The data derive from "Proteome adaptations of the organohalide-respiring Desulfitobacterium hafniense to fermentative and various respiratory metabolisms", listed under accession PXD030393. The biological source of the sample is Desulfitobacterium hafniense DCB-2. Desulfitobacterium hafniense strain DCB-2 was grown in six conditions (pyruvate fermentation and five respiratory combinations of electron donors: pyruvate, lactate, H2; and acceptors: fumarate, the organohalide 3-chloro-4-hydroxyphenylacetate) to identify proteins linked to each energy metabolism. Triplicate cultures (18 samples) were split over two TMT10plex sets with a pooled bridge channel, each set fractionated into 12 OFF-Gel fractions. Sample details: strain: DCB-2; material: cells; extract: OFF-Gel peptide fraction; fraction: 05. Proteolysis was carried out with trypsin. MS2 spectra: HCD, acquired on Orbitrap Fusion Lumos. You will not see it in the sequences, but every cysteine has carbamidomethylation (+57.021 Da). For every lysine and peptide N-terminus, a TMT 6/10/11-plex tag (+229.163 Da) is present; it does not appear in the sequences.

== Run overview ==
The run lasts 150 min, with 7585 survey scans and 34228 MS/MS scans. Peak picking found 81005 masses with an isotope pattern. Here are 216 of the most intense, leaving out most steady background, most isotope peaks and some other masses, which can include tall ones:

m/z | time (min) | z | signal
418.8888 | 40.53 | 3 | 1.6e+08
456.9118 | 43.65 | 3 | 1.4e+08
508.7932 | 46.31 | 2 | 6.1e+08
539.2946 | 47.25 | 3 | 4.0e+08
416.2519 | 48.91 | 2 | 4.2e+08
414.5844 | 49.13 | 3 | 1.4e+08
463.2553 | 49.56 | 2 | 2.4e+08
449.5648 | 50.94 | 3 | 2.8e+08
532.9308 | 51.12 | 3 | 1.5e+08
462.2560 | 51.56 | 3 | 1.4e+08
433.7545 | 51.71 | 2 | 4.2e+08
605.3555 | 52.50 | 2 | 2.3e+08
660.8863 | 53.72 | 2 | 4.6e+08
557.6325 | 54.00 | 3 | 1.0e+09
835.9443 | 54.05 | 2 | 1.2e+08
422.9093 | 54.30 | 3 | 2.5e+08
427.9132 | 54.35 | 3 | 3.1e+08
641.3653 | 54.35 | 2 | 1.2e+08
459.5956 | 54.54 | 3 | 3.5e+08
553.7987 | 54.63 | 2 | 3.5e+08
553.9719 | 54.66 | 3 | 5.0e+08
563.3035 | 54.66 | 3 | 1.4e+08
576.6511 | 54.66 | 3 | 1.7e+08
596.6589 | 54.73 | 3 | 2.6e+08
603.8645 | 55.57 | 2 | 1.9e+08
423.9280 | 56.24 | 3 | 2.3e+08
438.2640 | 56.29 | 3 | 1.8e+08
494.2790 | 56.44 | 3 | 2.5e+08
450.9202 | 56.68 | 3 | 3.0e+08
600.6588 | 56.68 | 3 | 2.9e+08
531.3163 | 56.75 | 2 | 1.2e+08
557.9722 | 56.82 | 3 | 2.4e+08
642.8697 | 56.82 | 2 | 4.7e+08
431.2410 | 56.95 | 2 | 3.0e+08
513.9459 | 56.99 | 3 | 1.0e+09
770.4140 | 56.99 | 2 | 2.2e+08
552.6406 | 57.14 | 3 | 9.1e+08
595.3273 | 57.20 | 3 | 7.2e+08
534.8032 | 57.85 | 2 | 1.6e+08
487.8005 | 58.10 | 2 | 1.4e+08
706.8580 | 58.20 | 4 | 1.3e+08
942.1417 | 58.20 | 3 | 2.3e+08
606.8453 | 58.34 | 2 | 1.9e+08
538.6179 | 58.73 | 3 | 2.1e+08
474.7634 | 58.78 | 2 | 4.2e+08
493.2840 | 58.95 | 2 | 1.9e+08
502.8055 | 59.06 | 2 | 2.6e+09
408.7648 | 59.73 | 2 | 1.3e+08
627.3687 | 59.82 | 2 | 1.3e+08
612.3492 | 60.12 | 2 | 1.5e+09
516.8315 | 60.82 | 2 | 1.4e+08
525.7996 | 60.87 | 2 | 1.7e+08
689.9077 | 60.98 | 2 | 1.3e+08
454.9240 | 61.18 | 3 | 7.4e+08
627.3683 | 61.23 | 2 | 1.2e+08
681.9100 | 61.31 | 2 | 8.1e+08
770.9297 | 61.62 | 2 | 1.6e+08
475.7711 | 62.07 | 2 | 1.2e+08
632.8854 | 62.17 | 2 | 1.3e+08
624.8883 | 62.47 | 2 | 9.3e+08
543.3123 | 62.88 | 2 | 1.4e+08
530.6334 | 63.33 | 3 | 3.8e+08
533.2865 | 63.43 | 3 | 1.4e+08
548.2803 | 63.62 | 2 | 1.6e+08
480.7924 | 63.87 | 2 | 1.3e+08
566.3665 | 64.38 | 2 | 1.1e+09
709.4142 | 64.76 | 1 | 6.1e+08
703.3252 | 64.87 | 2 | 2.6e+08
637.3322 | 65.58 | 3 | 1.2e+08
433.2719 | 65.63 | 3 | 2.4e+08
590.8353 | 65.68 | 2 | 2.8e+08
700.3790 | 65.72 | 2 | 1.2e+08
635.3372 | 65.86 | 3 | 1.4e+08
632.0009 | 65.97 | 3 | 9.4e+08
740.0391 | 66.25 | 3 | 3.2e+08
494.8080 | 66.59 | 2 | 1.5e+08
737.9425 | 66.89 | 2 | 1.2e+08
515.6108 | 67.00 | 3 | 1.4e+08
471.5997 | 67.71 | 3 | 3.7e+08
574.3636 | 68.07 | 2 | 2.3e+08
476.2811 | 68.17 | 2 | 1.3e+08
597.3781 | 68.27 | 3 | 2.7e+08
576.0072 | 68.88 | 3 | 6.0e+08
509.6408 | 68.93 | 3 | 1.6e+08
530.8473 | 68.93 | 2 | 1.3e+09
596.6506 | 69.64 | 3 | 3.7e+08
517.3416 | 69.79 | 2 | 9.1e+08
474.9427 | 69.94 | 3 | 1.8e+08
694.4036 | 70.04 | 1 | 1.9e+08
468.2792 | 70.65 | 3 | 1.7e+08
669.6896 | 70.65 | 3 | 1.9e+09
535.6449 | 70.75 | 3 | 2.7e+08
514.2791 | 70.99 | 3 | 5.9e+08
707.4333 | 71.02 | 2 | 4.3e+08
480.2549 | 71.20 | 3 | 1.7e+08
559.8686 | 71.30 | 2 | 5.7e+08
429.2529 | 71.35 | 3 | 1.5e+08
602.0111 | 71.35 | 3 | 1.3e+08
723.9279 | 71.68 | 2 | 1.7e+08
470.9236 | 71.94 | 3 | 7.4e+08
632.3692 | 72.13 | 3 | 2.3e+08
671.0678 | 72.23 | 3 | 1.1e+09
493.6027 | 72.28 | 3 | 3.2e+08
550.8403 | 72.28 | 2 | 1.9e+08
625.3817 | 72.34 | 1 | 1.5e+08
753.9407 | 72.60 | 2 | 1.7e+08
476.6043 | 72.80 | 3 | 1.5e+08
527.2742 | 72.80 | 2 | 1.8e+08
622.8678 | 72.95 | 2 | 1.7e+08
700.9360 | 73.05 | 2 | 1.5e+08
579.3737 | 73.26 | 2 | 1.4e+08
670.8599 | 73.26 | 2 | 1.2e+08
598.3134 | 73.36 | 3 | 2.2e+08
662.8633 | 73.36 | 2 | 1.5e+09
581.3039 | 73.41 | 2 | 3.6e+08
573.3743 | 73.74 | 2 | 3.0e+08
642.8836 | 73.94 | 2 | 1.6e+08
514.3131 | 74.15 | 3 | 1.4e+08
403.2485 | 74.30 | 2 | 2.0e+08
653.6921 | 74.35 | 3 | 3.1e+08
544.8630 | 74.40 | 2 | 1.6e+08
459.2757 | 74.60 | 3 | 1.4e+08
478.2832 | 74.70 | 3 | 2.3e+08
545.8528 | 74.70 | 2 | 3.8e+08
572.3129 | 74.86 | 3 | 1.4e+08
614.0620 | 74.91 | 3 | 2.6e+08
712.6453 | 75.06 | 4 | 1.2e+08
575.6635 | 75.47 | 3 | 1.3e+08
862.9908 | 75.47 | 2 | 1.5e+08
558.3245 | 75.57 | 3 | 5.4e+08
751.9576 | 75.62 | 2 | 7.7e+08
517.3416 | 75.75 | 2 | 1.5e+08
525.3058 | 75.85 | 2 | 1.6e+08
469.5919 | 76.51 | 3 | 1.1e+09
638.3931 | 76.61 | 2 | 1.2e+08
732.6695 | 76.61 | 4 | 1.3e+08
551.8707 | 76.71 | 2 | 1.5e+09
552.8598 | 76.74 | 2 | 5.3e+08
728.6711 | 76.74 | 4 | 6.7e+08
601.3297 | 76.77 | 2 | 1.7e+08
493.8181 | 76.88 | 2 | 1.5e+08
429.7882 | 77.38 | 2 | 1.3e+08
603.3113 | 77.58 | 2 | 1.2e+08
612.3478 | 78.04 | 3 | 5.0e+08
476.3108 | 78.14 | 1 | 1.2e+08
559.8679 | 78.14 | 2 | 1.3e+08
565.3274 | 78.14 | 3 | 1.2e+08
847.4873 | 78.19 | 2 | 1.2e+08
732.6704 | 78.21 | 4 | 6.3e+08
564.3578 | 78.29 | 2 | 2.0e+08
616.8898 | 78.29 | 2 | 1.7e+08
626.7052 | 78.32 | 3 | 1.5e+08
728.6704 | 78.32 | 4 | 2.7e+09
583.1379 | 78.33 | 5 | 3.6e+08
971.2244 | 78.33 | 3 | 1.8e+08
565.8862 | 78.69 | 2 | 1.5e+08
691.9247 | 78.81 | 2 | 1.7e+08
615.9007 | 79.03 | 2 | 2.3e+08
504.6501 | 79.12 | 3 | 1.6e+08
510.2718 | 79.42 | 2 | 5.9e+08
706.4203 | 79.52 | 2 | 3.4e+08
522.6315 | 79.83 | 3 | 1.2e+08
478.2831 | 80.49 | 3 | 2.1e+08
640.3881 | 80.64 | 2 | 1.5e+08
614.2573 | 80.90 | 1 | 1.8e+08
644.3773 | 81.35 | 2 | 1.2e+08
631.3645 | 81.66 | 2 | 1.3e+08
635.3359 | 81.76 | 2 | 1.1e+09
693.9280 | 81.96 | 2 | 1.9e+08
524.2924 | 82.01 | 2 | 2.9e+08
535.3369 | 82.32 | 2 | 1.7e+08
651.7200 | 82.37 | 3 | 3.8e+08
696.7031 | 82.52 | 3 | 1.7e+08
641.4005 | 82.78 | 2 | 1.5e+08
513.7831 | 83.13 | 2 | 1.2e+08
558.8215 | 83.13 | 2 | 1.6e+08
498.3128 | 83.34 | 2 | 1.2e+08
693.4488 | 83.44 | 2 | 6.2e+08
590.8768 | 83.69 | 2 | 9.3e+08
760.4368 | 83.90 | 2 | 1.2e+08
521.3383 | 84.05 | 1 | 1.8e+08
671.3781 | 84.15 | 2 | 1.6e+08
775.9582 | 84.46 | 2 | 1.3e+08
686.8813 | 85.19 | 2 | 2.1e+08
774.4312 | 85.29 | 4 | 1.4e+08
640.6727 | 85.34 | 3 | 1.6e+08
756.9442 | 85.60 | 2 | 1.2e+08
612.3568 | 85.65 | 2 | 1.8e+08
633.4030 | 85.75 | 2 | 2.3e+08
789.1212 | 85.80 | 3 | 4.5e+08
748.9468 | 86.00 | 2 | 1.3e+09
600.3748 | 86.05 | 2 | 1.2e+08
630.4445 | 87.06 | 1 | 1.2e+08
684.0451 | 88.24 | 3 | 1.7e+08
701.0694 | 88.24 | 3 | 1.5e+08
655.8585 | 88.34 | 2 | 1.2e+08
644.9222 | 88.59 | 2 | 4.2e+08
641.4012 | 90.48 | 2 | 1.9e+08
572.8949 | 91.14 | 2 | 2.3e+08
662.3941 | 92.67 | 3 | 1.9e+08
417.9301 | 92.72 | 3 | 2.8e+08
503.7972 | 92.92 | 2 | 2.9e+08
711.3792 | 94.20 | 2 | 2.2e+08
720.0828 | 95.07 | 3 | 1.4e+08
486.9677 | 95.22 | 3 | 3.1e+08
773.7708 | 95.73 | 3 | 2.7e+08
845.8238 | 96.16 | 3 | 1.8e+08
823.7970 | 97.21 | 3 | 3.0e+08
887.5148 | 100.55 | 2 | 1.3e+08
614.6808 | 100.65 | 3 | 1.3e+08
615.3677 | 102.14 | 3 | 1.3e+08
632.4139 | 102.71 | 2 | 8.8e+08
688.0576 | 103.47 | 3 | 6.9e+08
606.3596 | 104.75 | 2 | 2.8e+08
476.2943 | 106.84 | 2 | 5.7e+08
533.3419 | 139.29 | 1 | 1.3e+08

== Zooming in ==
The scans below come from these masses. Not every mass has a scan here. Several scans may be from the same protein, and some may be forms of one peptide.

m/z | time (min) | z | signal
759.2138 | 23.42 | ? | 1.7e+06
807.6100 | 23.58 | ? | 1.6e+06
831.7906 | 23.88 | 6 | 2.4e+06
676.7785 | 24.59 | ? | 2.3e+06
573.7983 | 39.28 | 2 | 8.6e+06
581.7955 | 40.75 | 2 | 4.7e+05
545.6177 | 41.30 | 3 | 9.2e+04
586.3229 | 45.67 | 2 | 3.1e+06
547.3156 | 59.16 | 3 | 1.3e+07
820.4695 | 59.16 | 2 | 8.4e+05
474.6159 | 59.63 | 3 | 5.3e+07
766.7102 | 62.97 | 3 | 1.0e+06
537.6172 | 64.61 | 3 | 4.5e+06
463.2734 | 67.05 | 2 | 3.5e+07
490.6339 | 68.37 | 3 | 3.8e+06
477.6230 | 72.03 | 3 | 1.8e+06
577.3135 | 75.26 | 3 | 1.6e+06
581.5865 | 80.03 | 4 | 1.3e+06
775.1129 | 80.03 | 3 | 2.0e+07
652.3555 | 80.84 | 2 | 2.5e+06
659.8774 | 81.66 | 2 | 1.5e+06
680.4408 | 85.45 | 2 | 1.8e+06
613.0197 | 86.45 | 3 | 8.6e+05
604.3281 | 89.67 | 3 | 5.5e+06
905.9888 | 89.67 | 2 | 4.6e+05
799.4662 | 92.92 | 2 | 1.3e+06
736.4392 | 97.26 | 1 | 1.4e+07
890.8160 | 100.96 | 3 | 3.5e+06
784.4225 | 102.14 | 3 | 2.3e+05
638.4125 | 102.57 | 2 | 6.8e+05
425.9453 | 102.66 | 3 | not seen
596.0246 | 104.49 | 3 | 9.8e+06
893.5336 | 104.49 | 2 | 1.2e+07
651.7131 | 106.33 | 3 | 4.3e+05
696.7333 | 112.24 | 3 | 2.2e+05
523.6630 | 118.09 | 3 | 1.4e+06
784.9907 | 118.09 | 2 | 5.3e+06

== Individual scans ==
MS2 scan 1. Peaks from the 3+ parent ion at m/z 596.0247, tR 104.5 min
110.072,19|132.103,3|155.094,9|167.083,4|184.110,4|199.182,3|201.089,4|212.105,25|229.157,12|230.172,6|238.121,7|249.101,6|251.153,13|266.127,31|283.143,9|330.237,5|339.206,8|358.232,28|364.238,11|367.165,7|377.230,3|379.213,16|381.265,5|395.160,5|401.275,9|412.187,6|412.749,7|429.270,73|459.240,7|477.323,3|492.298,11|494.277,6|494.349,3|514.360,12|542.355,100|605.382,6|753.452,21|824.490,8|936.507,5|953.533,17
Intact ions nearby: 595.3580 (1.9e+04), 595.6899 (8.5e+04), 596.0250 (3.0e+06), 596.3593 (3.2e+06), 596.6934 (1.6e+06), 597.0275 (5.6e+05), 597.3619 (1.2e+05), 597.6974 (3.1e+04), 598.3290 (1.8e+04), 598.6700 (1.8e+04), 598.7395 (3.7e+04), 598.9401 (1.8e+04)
Best match: QALPNAEILIHQPL
Confidence in the match: 99%
Fragment ions: 132.103 (y1); 229.157 (y2); 494.277 (y4); 358.232 (b1); 429.270 (b2); 542.355 (b3); 753.452 (b5); 824.490 (b6); 953.533 (b7); 339.206 (y3-H2O); 936.507 (b7-NH3); 330.237 (a1); 401.275 (a2); 514.360 (a3); 184.110 (int(PN-CO)); 201.089 (int(AE)); 212.105 (int(PN)); 251.153 (int(IH)); 266.127 (int(HQ)); 283.143 (int(PNA)); 364.238 (int(LIH)); 379.213 (int(IHQ)); 412.187 (int(PNAE)); 477.323 (int(ILIH)); 492.298 (int(LIHQ)); 110.072 (imm. H); 230.172 (intact tag)

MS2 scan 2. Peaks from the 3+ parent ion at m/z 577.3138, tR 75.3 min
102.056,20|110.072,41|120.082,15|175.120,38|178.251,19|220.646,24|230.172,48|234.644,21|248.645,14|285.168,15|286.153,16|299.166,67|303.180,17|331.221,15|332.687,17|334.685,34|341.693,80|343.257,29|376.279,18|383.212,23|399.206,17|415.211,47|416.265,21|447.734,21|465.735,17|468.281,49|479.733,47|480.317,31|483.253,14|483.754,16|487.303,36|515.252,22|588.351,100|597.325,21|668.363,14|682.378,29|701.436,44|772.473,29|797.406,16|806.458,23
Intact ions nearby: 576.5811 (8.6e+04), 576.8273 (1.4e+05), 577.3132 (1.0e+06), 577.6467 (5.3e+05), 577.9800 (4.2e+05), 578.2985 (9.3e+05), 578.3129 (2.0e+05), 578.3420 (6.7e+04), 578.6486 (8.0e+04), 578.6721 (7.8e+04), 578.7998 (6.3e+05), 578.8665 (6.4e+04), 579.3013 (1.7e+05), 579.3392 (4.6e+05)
Best match: LHSDM[Oxidation]EAITAIAGR
Confidence in the match: 99%
Fragment ions: 175.120 (y1); 303.180 (y3); 416.265 (y4); 487.303 (y5); 588.351 (y6); 701.436 (y7); 772.473 (y8); 343.257 (b1); 480.317 (b2); 682.378 (b4); 341.693 (b4++); 415.211 (b5++); 479.733 (b6++); 515.252 (b7++); 285.168 (y3-H2O); 286.153 (y3-NH3); 332.687 (b4-H2O++); 102.056 (imm. E); 110.072 (imm. H); 230.172 (intact tag)

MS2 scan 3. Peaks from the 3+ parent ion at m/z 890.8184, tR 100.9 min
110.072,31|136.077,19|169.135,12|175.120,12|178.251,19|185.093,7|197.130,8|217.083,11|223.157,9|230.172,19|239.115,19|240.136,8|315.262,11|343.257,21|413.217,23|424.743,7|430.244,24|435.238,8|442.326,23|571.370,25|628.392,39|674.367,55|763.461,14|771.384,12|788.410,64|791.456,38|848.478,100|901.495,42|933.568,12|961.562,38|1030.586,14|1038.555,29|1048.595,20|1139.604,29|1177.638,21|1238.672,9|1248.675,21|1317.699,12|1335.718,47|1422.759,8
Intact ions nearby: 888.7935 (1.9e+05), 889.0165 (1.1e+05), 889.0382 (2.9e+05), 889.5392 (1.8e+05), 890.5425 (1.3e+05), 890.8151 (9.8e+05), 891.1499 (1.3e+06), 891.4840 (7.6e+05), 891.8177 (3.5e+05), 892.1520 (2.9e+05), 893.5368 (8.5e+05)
Best match: LVEGYGLSEASPVTHINPFPSAR
Confidence in the match: 99%
Fragment ions: 175.120 (y1); 430.244 (y4); 674.367 (y6); 788.410 (y7); 901.495 (y8); 1038.555 (y9); 1139.604 (y10); 1238.672 (y11); 1422.759 (y13); 343.257 (b1); 442.326 (b2); 571.370 (b3); 628.392 (b4); 791.456 (b5); 848.478 (b6); 961.562 (b7); 1048.595 (b8); 1177.638 (b9); 1248.675 (b10); 1335.718 (b11); 413.217 (y4-NH3); 771.384 (y7-NH3); 1030.586 (b8-H2O); 1317.699 (b11-H2O); 315.262 (a1); 763.461 (a5); 933.568 (a7); 169.135 (int(PV-CO)); 185.093 (int(SP)); 197.130 (int(PV)); 217.083 (int(SE)); 239.115 (int(TH)); 435.238 (int(PVTH)); 110.072 (imm. H); 136.077 (imm. Y); 230.172 (intact tag)

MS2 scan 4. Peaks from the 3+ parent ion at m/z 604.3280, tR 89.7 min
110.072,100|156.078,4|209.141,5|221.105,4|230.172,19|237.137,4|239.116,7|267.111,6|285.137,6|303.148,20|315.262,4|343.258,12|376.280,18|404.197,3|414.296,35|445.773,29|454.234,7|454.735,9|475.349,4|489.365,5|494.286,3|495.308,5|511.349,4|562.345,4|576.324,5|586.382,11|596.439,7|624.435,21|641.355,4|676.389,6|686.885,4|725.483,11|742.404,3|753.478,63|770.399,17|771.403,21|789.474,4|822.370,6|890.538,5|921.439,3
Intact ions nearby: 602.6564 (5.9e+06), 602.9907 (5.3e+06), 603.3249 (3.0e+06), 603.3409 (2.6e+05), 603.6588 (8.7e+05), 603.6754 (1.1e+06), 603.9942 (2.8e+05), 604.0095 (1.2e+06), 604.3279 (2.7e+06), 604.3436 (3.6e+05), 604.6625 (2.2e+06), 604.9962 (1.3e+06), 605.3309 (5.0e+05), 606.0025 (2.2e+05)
Best match: LAPLEHVTDTTTHF
Confidence in the match: 99%
Fragment ions: 303.148 (y2); 404.197 (y3); 822.370 (y7); 921.439 (y8); 343.258 (b1); 414.296 (b2); 511.349 (b3); 624.435 (b4); 753.478 (b5); 890.538 (b6); 445.773 (b6++); 495.308 (b7++); 285.137 (y2-H2O); 315.262 (a1); 596.439 (a4); 725.483 (a5); 209.141 (int(HV-CO)); 221.105 (int(TH-H2O)); 237.137 (int(HV)); 239.116 (int(TH)); 267.111 (int(EH)); 110.072 (imm. H); 230.172 (intact tag)

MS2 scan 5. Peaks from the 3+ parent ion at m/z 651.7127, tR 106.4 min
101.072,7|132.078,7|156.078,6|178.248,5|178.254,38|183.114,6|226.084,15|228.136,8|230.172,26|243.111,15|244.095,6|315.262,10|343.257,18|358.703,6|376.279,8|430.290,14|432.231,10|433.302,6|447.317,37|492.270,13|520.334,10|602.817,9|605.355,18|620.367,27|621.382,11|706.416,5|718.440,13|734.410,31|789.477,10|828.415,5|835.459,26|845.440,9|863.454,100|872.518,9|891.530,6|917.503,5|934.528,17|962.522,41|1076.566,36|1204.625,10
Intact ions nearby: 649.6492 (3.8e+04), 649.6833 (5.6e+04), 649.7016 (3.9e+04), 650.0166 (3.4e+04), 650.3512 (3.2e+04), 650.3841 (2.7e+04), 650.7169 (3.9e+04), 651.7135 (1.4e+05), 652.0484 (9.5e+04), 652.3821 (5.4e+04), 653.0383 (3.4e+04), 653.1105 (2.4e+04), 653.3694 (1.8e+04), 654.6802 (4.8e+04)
Best match: FDLIATVQNTTSGK
Confidence in the match: 90%
Fragment ions: 376.279 (y1); 433.302 (y2); 520.334 (y3); 621.382 (y4); 492.270 (b2); 605.355 (b3); 718.440 (b4); 789.477 (b5); 872.518 (b6-H2O); 101.072 (imm. Q); 230.172 (intact tag)

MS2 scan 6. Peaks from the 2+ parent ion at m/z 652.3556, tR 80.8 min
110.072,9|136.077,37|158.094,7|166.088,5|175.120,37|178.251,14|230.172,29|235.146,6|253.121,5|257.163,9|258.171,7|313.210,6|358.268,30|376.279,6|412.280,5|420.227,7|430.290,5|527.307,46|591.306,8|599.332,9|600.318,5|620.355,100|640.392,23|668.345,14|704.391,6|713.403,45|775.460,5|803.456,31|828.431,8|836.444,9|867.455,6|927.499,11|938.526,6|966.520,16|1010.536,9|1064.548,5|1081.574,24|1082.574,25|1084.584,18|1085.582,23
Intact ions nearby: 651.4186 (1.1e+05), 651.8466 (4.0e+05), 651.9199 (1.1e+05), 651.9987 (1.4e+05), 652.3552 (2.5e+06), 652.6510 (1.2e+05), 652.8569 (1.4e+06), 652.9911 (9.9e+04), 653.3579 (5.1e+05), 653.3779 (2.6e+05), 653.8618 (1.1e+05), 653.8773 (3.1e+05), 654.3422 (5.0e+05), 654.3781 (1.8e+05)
Best match: M[Oxidation]VDIYYVR
Confidence in the match: 99%
Fragment ions: 175.120 (y1); 600.318 (y4); 713.403 (y5); 828.431 (y6); 927.499 (y7); 591.306 (b3); 704.391 (b4); 867.455 (b5); 158.094 (y1-NH3); 257.163 (y2-NH3); 420.227 (y3-NH3); 412.280 (b2-CH4SO); 527.307 (b3-CH4SO); 640.392 (b4-CH4SO); 803.456 (b5-CH4SO); 966.520 (b6-CH4SO); 620.355 (precursor-CH4SO++); 136.077 (imm. Y); 230.172 (intact tag)

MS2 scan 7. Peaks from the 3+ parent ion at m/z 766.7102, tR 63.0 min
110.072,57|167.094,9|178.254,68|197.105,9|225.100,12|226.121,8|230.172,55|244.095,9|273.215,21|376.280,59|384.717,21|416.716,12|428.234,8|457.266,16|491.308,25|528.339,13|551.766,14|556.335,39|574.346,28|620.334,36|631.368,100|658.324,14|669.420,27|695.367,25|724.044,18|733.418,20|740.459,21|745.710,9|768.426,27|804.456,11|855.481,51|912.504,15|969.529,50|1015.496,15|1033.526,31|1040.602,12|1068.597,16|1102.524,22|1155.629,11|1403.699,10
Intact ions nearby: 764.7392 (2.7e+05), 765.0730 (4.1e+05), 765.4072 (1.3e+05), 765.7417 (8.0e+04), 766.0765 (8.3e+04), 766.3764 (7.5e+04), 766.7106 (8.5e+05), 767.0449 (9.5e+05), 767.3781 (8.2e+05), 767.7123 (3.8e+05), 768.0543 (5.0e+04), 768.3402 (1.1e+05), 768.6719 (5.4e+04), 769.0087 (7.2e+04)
Best match: M[Oxidation]GSVLADGGVSCSHGM[Oxidation]DK
Confidence in the match: 90%
Fragment ions: 376.280 (y1); 491.308 (y2); 695.367 (y4); 416.716 (y5++); 620.334 (b4); 733.418 (b5); 804.456 (b6); 1033.526 (b9); 574.346 (y3-CH4SO); 631.368 (y4-CH4SO); 768.426 (y5-CH4SO); 384.717 (y5-CH4SO++); 1015.496 (y7-CH4SO); 1102.524 (y8-CH4SO); 457.266 (b3-CH4SO); 556.335 (b4-CH4SO); 669.420 (b5-CH4SO); 740.459 (b6-CH4SO); 855.481 (b7-CH4SO); 912.504 (b8-CH4SO); 969.529 (b9-CH4SO); 1068.597 (b10-CH4SO); 1155.629 (b11-CH4SO); 244.095 (int(ADG)); 110.072 (imm. H); 230.172 (intact tag)

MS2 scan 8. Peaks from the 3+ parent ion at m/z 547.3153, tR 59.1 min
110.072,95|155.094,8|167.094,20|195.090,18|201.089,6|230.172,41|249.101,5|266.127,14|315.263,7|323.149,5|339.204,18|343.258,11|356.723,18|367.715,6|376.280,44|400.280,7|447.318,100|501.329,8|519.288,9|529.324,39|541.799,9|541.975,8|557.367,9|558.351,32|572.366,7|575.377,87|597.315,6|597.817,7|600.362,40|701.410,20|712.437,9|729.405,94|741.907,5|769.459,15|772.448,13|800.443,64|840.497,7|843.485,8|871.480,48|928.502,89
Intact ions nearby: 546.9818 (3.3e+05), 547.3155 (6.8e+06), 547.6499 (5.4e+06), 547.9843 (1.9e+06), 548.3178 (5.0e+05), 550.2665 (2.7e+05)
Best match: LGEAEAAGHQAK
Confidence in the match: 99%
Fragment ions: 376.280 (y1); 447.318 (y2); 575.377 (y3); 712.437 (y4); 356.723 (y4++); 769.459 (y5); 840.497 (y6); 343.258 (b1); 400.280 (b2); 529.324 (b3); 600.362 (b4); 729.405 (b5); 800.443 (b6); 871.480 (b7); 928.502 (b8); 597.315 (b10++); 557.367 (y3-H2O); 558.351 (y3-NH3); 315.263 (a1); 501.329 (a3); 572.366 (a4); 701.410 (a5); 772.448 (a6); 843.485 (a7); 167.094 (int(GH-CO)); 195.090 (int(GH)); 201.089 (int(EA)); 266.127 (int(HQ)); 323.149 (int(GHQ)); 110.072 (imm. H); 230.172 (intact tag); 597.817 (b10++ 13C)

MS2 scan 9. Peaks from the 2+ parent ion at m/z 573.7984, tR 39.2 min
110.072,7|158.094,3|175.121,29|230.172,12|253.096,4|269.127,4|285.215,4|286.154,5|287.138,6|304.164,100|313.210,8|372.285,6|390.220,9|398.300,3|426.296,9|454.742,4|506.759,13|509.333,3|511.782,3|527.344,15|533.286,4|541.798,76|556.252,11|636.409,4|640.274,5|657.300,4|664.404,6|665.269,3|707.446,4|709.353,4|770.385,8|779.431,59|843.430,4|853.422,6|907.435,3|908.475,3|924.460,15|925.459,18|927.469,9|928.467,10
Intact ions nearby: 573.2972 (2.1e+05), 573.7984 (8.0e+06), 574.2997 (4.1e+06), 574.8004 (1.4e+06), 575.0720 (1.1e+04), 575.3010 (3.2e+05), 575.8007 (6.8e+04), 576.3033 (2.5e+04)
Best match: M[Oxidation]LTHDER
Confidence in the match: 99%
Fragment ions: 175.121 (y1); 304.164 (y2); 556.252 (y4); 657.300 (y5); 770.385 (y6); 843.430 (b5); 158.094 (y1-NH3); 286.154 (y2-H2O); 287.138 (y2-NH3); 640.274 (y5-NH3); 426.296 (b2-CH4SO); 527.344 (b3-CH4SO); 664.404 (b4-CH4SO); 779.431 (b5-CH4SO); 908.475 (b6-CH4SO); 541.798 (precursor-CH4SO++); 110.072 (imm. H); 230.172 (intact tag)

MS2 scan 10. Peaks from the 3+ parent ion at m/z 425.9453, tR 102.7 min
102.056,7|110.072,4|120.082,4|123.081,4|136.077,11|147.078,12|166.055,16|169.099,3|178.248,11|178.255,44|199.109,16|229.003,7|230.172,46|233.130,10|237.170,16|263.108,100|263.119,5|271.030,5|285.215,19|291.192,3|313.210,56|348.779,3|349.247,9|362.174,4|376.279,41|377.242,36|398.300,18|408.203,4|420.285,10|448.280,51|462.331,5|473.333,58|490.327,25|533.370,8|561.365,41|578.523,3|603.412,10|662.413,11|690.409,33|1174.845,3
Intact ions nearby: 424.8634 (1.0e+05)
Best match: FALELPK
Confidence in the match: 98%
Fragment ions: 376.279 (y1); 473.333 (y2); 237.170 (y2++); 377.242 (b1); 448.280 (b2); 561.365 (b3); 690.409 (b4); 349.247 (a1); 420.285 (a2); 533.370 (a3); 662.413 (a4); 102.056 (imm. E); 120.082 (imm. F); 230.172 (intact tag)

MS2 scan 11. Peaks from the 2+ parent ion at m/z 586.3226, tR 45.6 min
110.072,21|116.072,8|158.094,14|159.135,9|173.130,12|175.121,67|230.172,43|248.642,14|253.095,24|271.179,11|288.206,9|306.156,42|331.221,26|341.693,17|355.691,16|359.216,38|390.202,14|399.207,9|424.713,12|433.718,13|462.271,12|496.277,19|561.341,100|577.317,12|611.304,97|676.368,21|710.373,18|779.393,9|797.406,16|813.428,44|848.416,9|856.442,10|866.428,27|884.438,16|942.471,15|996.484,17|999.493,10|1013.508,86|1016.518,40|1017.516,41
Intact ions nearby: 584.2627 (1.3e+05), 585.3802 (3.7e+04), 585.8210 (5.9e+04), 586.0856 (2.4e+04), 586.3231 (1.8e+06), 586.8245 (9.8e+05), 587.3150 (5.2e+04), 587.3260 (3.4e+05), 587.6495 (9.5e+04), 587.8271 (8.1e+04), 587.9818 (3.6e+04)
Best match: EHDVSSIR
Confidence in the match: 99%
Fragment ions: 175.121 (y1); 288.206 (y2); 462.271 (y4); 561.341 (y5); 676.368 (y6); 813.428 (y7); 359.216 (b1); 496.277 (b2); 611.304 (b3); 710.373 (b4); 355.691 (b4++); 797.406 (b5); 399.207 (b5++); 884.438 (b6); 158.094 (y1-NH3); 271.179 (y2-NH3); 779.393 (b5-H2O); 390.202 (b5-H2O++); 866.428 (b6-H2O); 433.718 (b6-H2O++); 331.221 (a1); 856.442 (a6); 577.317 (precursor-H2O++); 253.095 (int(HD)); 110.072 (imm. H); 230.172 (intact tag)

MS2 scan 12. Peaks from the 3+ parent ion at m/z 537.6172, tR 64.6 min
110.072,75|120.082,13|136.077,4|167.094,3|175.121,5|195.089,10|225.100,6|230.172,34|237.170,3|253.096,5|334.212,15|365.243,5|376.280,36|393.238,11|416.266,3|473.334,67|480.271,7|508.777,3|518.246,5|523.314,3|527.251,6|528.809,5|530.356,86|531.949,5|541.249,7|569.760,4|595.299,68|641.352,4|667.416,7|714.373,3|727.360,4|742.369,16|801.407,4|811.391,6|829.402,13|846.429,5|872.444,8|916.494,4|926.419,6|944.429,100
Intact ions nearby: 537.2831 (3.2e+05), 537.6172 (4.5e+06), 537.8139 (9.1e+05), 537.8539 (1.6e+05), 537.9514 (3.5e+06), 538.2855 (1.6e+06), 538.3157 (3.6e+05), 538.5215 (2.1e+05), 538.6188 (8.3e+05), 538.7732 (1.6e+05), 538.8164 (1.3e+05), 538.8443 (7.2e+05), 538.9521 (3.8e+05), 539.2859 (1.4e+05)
Best match: YSDFSDHGPK
Confidence in the match: 99%
Fragment ions: 376.280 (y1); 473.334 (y2); 237.170 (y2++); 530.356 (y3); 667.416 (y4); 334.212 (y4++); 508.777 (y7++); 393.238 (b1); 480.271 (b2); 595.299 (b3); 742.369 (b4); 829.402 (b5); 944.429 (b6); 541.249 (b7++); 569.760 (b8++); 811.391 (b5-H2O); 926.419 (b6-H2O); 365.243 (a1); 714.373 (a4); 801.407 (a5); 167.094 (int(HG-CO)); 195.089 (int(HG)); 225.100 (int(DH-CO)); 253.096 (int(DH)); 110.072 (imm. H); 120.082 (imm. F); 136.077 (imm. Y); 230.172 (intact tag)

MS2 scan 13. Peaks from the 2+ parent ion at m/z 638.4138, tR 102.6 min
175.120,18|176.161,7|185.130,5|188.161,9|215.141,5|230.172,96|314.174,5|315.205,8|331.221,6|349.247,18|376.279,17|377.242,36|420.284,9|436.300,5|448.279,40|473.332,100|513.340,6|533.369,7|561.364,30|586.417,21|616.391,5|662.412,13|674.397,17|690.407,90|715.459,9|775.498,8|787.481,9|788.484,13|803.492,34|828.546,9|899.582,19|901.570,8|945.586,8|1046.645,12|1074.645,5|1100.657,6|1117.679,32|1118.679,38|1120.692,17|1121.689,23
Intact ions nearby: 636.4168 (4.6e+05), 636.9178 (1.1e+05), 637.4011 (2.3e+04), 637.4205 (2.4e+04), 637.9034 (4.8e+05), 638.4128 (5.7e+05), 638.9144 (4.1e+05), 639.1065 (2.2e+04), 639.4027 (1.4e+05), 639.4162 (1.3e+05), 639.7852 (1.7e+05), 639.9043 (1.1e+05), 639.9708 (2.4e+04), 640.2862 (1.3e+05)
Same neutral mass as scan 10, at another charge and at about the same time. Shared peaks include that scan's b1, b2, b3, b4, y1 and y2.
Best match: FALELPK
Confidence in the match: 99%
Fragment ions: 376.279 (y1); 473.332 (y2); 586.417 (y3); 715.459 (y4); 828.546 (y5); 899.582 (y6); 377.242 (b1); 448.279 (b2); 561.364 (b3); 690.407 (b4); 803.492 (b5); 349.247 (a1); 420.284 (a2); 533.369 (a3); 662.412 (a4); 775.498 (a5); 185.130 (int(AL)); 314.174 (int(ALE)); 230.172 (intact tag)

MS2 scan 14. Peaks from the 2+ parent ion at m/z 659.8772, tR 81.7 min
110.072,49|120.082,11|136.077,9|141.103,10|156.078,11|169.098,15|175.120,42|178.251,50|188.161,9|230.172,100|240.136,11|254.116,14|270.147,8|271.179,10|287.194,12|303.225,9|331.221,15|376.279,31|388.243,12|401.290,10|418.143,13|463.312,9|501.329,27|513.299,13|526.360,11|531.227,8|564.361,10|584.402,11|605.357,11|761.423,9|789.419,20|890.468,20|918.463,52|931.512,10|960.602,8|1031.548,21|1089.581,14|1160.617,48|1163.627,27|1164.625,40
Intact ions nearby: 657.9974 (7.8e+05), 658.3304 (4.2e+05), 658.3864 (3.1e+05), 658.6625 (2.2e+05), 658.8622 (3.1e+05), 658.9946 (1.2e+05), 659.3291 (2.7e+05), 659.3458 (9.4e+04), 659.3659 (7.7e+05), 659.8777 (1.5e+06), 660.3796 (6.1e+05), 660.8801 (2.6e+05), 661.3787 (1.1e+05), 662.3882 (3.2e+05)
Best match: GTLCQELLR
Confidence in the match: 99%
Fragment ions: 175.120 (y1); 401.290 (y3); 931.512 (y7); 287.194 (b1); 388.243 (b2); 501.329 (b3); 789.419 (b5); 918.463 (b6); 1031.548 (b7); 271.179 (y2-NH3); 761.423 (a5); 890.468 (a6); 418.143 (int(CQE)); 531.227 (int(LCQE)); 230.172 (intact tag)

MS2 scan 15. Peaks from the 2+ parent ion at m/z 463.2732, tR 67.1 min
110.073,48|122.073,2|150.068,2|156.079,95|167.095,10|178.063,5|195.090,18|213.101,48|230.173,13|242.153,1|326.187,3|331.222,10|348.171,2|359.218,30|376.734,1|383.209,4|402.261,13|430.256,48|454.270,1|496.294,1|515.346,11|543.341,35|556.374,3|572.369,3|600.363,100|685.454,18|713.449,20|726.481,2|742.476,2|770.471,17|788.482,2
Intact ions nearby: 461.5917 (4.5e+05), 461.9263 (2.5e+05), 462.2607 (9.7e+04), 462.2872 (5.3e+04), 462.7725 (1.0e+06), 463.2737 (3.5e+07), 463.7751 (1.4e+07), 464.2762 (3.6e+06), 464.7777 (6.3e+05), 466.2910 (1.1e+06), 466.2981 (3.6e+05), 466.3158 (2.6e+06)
Best match: EALGLGH
Confidence in the match: 99%
Fragment ions: 156.079 (y1); 213.101 (y2); 326.187 (y3); 383.209 (y4); 496.294 (y5); 359.218 (b1); 430.256 (b2); 543.341 (b3); 600.363 (b4); 713.449 (b5); 770.471 (b6); 195.090 (y2-H2O); 331.222 (a1); 402.261 (a2); 515.346 (a3); 572.369 (a4); 685.454 (a5); 742.476 (a6); 454.270 (precursor-H2O++); 242.153 (int(ALG)); 110.073 (imm. H); 230.173 (intact tag)

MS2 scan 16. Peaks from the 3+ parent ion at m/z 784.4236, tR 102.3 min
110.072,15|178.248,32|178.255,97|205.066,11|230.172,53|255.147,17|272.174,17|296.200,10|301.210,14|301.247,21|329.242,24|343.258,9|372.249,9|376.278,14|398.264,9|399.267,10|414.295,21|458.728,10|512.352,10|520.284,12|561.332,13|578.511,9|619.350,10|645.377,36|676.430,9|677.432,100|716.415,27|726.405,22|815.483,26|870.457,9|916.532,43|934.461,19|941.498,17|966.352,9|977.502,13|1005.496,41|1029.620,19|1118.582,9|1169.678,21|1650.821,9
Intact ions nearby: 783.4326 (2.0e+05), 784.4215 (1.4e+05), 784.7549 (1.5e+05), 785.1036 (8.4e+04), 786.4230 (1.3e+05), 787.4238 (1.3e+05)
Best match: ALM[Oxidation]NDSGAIGM[Oxidation]ITVAPLYPR
Confidence in the match: 99%
Fragment ions: 272.174 (y2); 645.377 (y5); 716.415 (y6); 815.483 (y7); 916.532 (y8); 1029.620 (y9); 301.210 (b1); 414.295 (b2); 561.332 (b3); 934.461 (b7); 1005.496 (b8); 1118.582 (b9); 255.147 (y2-NH3); 1169.678 (y11-CH4SO); 726.405 (b5-CH4SO); 870.457 (b7-CH4SO); 941.498 (b8-CH4SO); 977.502 (a8); 230.172 (intact tag)

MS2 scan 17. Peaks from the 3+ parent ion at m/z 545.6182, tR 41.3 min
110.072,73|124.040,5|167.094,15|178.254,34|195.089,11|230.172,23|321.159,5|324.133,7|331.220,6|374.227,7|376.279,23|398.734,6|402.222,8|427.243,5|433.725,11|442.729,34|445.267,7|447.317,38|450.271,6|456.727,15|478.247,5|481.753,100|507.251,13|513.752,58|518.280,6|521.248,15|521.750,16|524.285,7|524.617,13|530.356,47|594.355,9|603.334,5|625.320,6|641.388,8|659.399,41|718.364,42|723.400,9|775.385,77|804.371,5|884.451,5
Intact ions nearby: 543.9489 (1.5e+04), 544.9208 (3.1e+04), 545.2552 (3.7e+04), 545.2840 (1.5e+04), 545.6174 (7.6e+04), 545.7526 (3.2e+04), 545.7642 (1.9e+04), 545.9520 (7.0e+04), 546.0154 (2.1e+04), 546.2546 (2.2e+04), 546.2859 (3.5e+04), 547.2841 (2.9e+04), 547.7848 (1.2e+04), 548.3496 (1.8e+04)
Best match: TNTGDGHEM[Oxidation]AK
Confidence in the match: 99%
Fragment ions: 376.279 (y1); 447.317 (y2); 594.355 (y3); 723.400 (y4); 331.220 (b1); 445.267 (b2); 603.334 (b4); 718.364 (b5); 775.385 (b6); 456.727 (b7++); 521.248 (b8++); 530.356 (y3-CH4SO); 659.399 (y4-CH4SO); 524.285 (precursor-CH4SO+++); 324.133 (int(GHE)); 110.072 (imm. H); 230.172 (intact tag); 521.750 (b8++ 13C); 524.617 (precursor-CH4SO+++ 13C)

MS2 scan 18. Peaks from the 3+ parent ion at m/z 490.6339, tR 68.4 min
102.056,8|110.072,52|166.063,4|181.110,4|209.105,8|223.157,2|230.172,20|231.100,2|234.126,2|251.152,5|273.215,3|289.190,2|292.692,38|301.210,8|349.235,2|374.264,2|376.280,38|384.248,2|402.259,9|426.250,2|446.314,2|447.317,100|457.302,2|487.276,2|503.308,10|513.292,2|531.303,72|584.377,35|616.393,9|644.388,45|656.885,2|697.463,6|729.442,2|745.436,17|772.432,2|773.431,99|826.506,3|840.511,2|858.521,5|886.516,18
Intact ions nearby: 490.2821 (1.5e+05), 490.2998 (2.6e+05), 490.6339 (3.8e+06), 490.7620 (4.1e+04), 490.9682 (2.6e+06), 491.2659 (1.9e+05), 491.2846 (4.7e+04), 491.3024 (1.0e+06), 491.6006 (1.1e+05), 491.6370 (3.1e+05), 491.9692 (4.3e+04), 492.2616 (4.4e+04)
Best match: ATEIEIHAK
Confidence in the match: 99%
Fragment ions: 376.280 (y1); 447.317 (y2); 584.377 (y3); 292.692 (y3++); 697.463 (y4); 349.235 (y4++); 826.506 (y5); 301.210 (b1); 402.259 (b2); 531.303 (b3); 644.388 (b4); 773.431 (b5); 886.516 (b6); 384.248 (b2-H2O); 513.292 (b3-H2O); 273.215 (a1); 374.264 (a2); 503.308 (a3); 616.393 (a4); 745.436 (a5); 858.521 (a6); 181.110 (int(HA-CO)); 209.105 (int(HA)); 223.157 (int(IH-CO)); 231.100 (int(TE)); 251.152 (int(IH)); 102.056 (imm. E); 110.072 (imm. H); 230.172 (intact tag)

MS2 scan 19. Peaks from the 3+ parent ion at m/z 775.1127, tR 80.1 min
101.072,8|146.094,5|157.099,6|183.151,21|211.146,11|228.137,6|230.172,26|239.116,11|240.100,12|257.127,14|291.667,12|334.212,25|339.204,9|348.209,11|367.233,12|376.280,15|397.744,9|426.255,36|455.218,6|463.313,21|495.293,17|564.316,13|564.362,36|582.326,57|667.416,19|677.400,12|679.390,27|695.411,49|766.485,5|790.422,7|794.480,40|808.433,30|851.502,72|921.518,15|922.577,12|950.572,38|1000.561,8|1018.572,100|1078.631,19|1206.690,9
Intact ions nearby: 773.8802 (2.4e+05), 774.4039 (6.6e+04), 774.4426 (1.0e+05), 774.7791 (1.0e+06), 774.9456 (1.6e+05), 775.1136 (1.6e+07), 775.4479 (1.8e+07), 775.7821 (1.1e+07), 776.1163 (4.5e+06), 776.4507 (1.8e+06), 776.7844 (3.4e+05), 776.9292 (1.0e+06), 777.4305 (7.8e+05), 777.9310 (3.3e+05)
Best match: HGASIVGVQQVPLEDTSK
Confidence in the match: 99%
Fragment ions: 376.280 (y1); 463.313 (y2); 564.362 (y3); 679.390 (y4); 808.433 (y5); 921.518 (y6); 1018.572 (y7); 367.233 (b1); 495.293 (b3); 582.326 (b4); 291.667 (b4++); 695.411 (b5); 348.209 (b5++); 794.480 (b6); 397.744 (b6++); 851.502 (b7); 426.255 (b7++); 950.572 (b8); 1078.631 (b9); 1206.690 (b10); 790.422 (y5-H2O); 1000.561 (y7-H2O); 564.316 (b4-H2O); 677.400 (b5-H2O); 339.204 (b5-H2O++); 667.416 (a5); 766.485 (a6); 922.577 (a8); 157.099 (int(VG)); 183.151 (int(PL-CO)); 211.146 (int(PL)); 228.137 (int(VQ)); 257.127 (int(QQ)); 455.218 (int(PLED)); 101.072 (imm. Q); 230.172 (intact tag)

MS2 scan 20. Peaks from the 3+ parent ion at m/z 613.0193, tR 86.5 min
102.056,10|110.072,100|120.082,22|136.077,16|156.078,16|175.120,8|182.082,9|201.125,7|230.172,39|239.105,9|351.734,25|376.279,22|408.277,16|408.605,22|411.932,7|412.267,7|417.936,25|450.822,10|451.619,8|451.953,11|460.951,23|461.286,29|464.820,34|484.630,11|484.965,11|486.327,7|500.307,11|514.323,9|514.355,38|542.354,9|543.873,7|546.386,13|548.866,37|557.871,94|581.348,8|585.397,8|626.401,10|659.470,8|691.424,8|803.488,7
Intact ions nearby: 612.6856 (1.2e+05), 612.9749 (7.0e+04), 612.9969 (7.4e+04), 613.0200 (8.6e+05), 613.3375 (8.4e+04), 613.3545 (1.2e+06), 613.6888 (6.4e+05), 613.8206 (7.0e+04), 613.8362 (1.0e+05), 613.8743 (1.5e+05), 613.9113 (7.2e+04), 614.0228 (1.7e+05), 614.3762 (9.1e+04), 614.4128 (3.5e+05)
Best match: KDIIVSHEAFGY
Confidence in the match: 99%
Fragment ions: 182.082 (y1); 239.105 (y2); 351.734 (b2++); 408.277 (b3++); 464.820 (b4++); 514.355 (b5++); 557.871 (b6++); 626.401 (b7++); 548.866 (b6-H2O++); 102.056 (imm. E); 110.072 (imm. H); 120.082 (imm. F); 136.077 (imm. Y); 230.172 (intact tag)

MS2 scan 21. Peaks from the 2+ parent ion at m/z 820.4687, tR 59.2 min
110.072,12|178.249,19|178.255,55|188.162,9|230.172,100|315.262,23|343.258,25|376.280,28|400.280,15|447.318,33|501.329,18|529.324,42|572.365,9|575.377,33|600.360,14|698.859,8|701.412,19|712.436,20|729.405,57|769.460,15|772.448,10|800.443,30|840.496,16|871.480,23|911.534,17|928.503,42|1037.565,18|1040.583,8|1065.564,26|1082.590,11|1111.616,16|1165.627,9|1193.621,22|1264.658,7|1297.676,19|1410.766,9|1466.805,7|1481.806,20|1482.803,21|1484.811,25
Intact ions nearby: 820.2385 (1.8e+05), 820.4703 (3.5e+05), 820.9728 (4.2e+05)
Same neutral mass as scan 8, in a different charge state and at about the same time. The peaks in common include scan 8's b7, b8, y1, y2, y3, y4, y5 and y6.
Best match: LGEAEAAGHQAK
Confidence in the match: 99%
Fragment ions: 376.280 (y1); 447.318 (y2); 575.377 (y3); 712.436 (y4); 769.460 (y5); 840.496 (y6); 911.534 (y7); 1040.583 (y8); 1111.616 (y9); 1297.676 (y11); 343.258 (b1); 400.280 (b2); 529.324 (b3); 600.360 (b4); 729.405 (b5); 800.443 (b6); 871.480 (b7); 928.503 (b8); 1065.564 (b9); 1193.621 (b10); 1264.658 (b11); 315.262 (a1); 501.329 (a3); 572.365 (a4); 701.412 (a5); 772.448 (a6); 1037.565 (a9); 1165.627 (a10); 110.072 (imm. H); 230.172 (intact tag)

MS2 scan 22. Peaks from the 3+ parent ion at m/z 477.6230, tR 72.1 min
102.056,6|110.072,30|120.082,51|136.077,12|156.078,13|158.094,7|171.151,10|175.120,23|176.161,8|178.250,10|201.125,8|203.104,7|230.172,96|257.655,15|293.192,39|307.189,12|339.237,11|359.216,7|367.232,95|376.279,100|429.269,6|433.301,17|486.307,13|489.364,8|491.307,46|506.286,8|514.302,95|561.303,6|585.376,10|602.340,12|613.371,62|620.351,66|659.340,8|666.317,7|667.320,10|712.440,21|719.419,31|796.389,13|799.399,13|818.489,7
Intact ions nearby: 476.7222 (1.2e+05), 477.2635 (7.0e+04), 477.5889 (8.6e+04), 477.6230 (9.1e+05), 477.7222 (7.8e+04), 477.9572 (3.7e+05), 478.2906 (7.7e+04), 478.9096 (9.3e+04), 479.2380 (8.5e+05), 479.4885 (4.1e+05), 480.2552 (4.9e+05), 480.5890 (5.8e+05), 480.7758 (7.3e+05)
Best match: HFVVVEDK
Confidence in the match: 99%
Fragment ions: 376.279 (y1); 491.307 (y2); 620.351 (y3); 719.419 (y4); 818.489 (y5); 367.232 (b1); 514.302 (b2); 257.655 (b2++); 613.371 (b3); 307.189 (b3++); 712.440 (b4); 602.340 (y3-H2O); 339.237 (a1); 486.307 (a2); 585.376 (a3); 102.056 (imm. E); 110.072 (imm. H); 120.082 (imm. F); 230.172 (intact tag)

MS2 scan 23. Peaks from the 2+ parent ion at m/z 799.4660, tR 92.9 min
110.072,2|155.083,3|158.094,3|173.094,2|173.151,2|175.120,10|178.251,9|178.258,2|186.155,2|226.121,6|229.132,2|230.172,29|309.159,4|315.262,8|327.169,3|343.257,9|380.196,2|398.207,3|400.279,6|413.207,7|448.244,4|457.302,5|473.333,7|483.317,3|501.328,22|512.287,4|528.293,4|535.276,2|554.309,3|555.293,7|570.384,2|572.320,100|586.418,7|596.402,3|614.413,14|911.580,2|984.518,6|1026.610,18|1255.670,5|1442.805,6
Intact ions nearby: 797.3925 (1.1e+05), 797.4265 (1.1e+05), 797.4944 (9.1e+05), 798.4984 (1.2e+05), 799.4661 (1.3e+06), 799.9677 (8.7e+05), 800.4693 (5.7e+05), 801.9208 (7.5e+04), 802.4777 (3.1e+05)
Best match: IGTLPSLDPGATAR
Confidence in the match: 99%
Fragment ions: 175.120 (y1); 572.320 (y6); 984.518 (y10); 1255.670 (y13); 343.257 (b1); 400.279 (b2); 501.328 (b3); 614.413 (b4); 911.580 (b7); 1026.610 (b8); 158.094 (y1-NH3); 229.132 (y2-NH3); 554.309 (y6-H2O); 555.293 (y6-NH3); 483.317 (b3-H2O); 596.402 (b4-H2O); 315.262 (a1); 473.333 (a3); 586.418 (a4); 155.083 (int(PG)); 173.094 (int(AT)); 226.121 (int(PGA)); 327.169 (int(PGAT)); 398.207 (int(PGATA)); 413.207 (int(PSLD)); 230.172 (intact tag)

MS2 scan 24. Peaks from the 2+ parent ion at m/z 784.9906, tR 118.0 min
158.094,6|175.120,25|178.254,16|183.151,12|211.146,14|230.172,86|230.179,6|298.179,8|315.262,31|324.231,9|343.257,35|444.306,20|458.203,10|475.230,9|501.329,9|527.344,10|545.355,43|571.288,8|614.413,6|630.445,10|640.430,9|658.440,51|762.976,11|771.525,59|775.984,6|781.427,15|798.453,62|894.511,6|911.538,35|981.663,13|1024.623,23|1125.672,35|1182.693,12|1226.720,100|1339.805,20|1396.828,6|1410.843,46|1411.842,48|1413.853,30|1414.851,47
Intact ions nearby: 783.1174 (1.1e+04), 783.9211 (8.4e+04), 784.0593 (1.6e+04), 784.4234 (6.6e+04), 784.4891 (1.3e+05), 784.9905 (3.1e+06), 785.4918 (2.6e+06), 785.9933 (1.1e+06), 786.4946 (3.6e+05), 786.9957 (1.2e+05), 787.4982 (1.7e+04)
Best match: ITTILPILGGGER
Confidence in the match: 99%
Fragment ions: 175.120 (y1); 475.230 (y5); 798.453 (y8); 911.538 (y9); 1024.623 (y10); 1125.672 (y11); 1226.720 (y12); 343.257 (b1); 444.306 (b2); 545.355 (b3); 658.440 (b4); 771.525 (b5); 981.663 (b7); 158.094 (y1-NH3); 458.203 (y5-NH3); 571.288 (y6-NH3); 781.427 (y8-NH3); 894.511 (y9-NH3); 527.344 (b3-H2O); 640.430 (b4-H2O); 315.262 (a1); 630.445 (a4); 775.984 (precursor-H2O++); 183.151 (int(LP-CO)); 211.146 (int(LP)); 324.231 (int(ILP)); 230.172 (intact tag)

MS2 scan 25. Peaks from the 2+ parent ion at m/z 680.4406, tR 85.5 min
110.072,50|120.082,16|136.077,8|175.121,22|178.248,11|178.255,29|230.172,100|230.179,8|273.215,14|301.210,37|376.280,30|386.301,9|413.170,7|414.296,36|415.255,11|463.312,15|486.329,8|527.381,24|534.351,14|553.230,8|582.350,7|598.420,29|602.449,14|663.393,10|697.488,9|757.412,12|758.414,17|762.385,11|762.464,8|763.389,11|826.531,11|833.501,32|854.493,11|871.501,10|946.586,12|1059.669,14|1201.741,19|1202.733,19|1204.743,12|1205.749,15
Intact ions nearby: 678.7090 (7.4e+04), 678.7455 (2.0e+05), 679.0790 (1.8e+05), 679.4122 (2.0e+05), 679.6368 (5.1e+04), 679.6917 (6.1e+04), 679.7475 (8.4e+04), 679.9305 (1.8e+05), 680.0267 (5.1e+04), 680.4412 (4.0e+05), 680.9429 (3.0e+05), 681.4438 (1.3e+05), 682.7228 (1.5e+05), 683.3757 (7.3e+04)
Best match: ALIAVEASK
Confidence in the match: 99%
Fragment ions: 376.280 (y1); 463.312 (y2); 534.351 (y3); 663.393 (y4); 762.464 (y5); 833.501 (y6); 946.586 (y7); 1059.669 (y8); 301.210 (b1); 414.296 (b2); 527.381 (b3); 598.420 (b4); 697.488 (b5); 826.531 (b6); 273.215 (a1); 386.301 (a2); 230.172 (intact tag)

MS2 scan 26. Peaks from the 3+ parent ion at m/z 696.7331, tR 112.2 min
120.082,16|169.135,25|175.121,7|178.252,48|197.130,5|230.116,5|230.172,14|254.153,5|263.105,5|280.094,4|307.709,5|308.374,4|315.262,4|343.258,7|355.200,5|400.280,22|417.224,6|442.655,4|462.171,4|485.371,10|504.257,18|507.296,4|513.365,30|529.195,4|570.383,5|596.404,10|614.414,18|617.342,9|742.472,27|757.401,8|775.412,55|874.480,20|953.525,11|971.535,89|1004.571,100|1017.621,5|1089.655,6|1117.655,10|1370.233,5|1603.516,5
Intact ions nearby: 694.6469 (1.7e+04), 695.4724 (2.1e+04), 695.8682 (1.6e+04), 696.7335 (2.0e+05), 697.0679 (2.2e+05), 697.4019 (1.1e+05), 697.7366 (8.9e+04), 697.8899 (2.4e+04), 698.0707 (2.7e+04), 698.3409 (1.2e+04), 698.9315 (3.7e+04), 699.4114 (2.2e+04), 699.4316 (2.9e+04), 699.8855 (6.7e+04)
Best match: LGITQFDIPVGTLSGGQR
Confidence in the match: 99%
Fragment ions: 175.121 (y1); 417.224 (y4); 504.257 (y5); 617.342 (y6); 775.412 (y8); 874.480 (y9); 971.535 (y10); 343.258 (b1); 400.280 (b2); 513.365 (b3); 614.414 (b4); 742.472 (b5); 1004.571 (b7); 1117.655 (b8); 757.401 (y8-H2O); 953.525 (y10-H2O); 596.404 (b4-H2O); 315.262 (a1); 485.371 (a3); 1089.655 (a8); 169.135 (int(PV-CO)); 197.130 (int(PV)); 230.116 (int(TQ)); 254.153 (int(PVG)); 263.105 (int(FD)); 355.200 (int(PVGT)); 120.082 (imm. F); 230.172 (intact tag)

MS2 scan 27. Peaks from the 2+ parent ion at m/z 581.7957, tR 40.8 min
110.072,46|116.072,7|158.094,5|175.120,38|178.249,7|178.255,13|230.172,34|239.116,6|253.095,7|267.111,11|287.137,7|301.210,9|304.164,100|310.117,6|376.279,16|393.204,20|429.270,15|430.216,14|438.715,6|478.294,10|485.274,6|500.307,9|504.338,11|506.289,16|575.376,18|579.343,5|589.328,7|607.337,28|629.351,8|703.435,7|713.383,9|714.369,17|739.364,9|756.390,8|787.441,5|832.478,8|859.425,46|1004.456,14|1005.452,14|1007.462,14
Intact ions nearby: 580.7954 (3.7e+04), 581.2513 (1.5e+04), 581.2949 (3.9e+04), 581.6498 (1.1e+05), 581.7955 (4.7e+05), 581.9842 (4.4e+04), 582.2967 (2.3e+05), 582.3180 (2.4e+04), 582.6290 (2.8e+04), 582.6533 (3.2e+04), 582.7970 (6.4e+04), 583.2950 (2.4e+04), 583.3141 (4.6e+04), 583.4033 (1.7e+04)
Compared with scan 9, this peptide measures about 15.99 Da heavier. Recurring here: scan 9's y1 and y2. Shifted by that mass: scan 9's b5 to 859.425.
Best match: M[Dioxidation]LTHDER
Confidence in the match: 90%
Fragment ions: 175.120 (y1); 304.164 (y2); 393.204 (b1); 506.289 (b2); 607.337 (b3); 859.425 (b5); 430.216 (b5++); 158.094 (y1-NH3); 287.137 (y2-NH3); 589.328 (b3-H2O); 478.294 (a2); 579.343 (a3); 239.116 (int(TH)); 253.095 (int(HD)); 110.072 (imm. H); 230.172 (intact tag)

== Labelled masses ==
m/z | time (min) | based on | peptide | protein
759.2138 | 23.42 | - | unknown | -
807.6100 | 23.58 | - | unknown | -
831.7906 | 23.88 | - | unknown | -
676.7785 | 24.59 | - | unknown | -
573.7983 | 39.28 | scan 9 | M[Oxidation]LTHDER | Transcriptional regulator, AsnC family (B8FTJ8)
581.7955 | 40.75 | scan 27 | M[Dioxidation]LTHDER | Transcriptional regulator, AsnC family (B8FTJ8)
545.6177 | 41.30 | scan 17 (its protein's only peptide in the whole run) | TNTGDGHEM[Oxidation]AK | Urocanate reductase (B8FVW0) (rests on one peptide)
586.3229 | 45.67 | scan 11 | EHDVSSIR | AMP-dependent synthetase and ligase (B8FQW8)
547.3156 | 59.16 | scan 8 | LGEAEAAGHQAK | ABC transporter related (B8G1I7)
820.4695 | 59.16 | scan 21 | LGEAEAAGHQAK | ABC transporter related (B8G1I7)
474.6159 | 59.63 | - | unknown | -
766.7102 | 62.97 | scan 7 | M[Oxidation]GSVLADGGVSCSHGM[Oxidation]DK | Pyruvate formate-lyase (B8G188)
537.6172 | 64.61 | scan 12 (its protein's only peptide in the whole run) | YSDFSDHGPK | polC (rests on one peptide)
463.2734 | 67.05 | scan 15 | EALGLGH | UTP--glucose-1-phosphate uridylyltransferase (B8FWL7)
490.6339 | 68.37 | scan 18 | ATEIEIHAK | clpP2
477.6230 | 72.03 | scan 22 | HFVVVEDK | Nitroreductase (B8FZA1)
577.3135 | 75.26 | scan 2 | LHSDM[Oxidation]EAITAIAGR | Nitroreductase (B8FZA1)
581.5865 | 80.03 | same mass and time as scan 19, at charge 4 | HGASIVGVQQVPLEDTSK | UTP--glucose-1-phosphate uridylyltransferase (B8FWL7)
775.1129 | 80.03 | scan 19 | HGASIVGVQQVPLEDTSK | UTP--glucose-1-phosphate uridylyltransferase (B8FWL7)
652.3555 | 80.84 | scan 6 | M[Oxidation]VDIYYVR | UTP--glucose-1-phosphate uridylyltransferase (B8FWL7)
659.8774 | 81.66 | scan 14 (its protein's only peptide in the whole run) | GTLCQELLR | gmk (rests on one peptide)
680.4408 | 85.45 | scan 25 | ALIAVEASK | Periplasmic solute binding protein (B8FY06)
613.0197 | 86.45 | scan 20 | KDIIVSHEAFGY | Periplasmic solute binding protein (B8FY06)
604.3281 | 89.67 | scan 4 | LAPLEHVTDTTTHF | Transcriptional regulator, AsnC family (B8FTJ8)
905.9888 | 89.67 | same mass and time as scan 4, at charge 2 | LAPLEHVTDTTTHF | Transcriptional regulator, AsnC family (B8FTJ8)
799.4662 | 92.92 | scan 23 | IGTLPSLDPGATAR | Uncharacterized protein (B8FX89)
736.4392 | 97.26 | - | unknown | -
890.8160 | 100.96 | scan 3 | LVEGYGLSEASPVTHINPFPSAR | AMP-dependent synthetase and ligase (B8FQW8)
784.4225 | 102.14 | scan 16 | ALM[Oxidation]NDSGAIGM[Oxidation]ITVAPLYPR | AMP-dependent synthetase and ligase (B8FQW8)
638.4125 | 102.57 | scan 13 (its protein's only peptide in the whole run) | FALELPK | DUF169 domain-containing protein (B8FSS2) (rests on one peptide)
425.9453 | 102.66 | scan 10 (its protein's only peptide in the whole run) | FALELPK | DUF169 domain-containing protein (B8FSS2) (rests on one peptide)
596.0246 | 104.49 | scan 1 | QALPNAEILIHQPL | clpP2
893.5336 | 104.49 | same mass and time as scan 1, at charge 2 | QALPNAEILIHQPL | clpP2
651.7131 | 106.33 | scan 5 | FDLIATVQNTTSGK | Uncharacterized protein (B8FX89)
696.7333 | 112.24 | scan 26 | LGITQFDIPVGTLSGGQR | ABC transporter related (B8G1I7)
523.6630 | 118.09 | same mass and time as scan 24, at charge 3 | ITTILPILGGGER | codY
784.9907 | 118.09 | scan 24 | ITTILPILGGGER | codY

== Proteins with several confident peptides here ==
- Scans 1 and 18: 2 peptides of ATP-dependent Clp protease proteolytic subunit 2 (clpP2, Q24S49). These scans cover residues 114-127 and 137-145 of its 202 residues.
- Scans 2 and 22: 2 peptides of Nitroreductase (Dhaf_0115, B8FZA1). These scans cover residues 101-114 and 150-157 of its 274 residues.
- Scans 3, 11 and 16: 3 peptides of AMP-dependent synthetase and ligase (Dhaf_3638, B8FQW8). These scans cover residues 114-133, 298-305 and 330-352 of its 543 residues.
- Scans 4, 9 and 27: 2 peptides of Transcriptional regulator, AsnC family (Dhaf_2404, B8FTJ8). These scans cover residues 1-7 and 126-139 of its 165 residues.
- Scans 5 and 23: 2 peptides of Uncharacterized protein (Dhaf_2784, B8FX89). These scans cover residues 80-93 and 116-129 of its 188 residues.
- Scans 6, 15 and 19: 3 peptides of UTP--glucose-1-phosphate uridylyltransferase (Dhaf_4514, B8FWL7). These scans cover residues 98-105, 108-114 and 154-171 of its 294 residues.
- Scans 8, 21 and 26: 2 peptides of ABC transporter related (Dhaf_3220, B8G1I7). These scans cover residues 147-164 and 558-569 of its 653 residues.
- Scans 20 and 25: 2 peptides of Periplasmic solute binding protein (Dhaf_0042, B8FY06). These scans cover residues 116-124 and 222-233 of its 332 residues.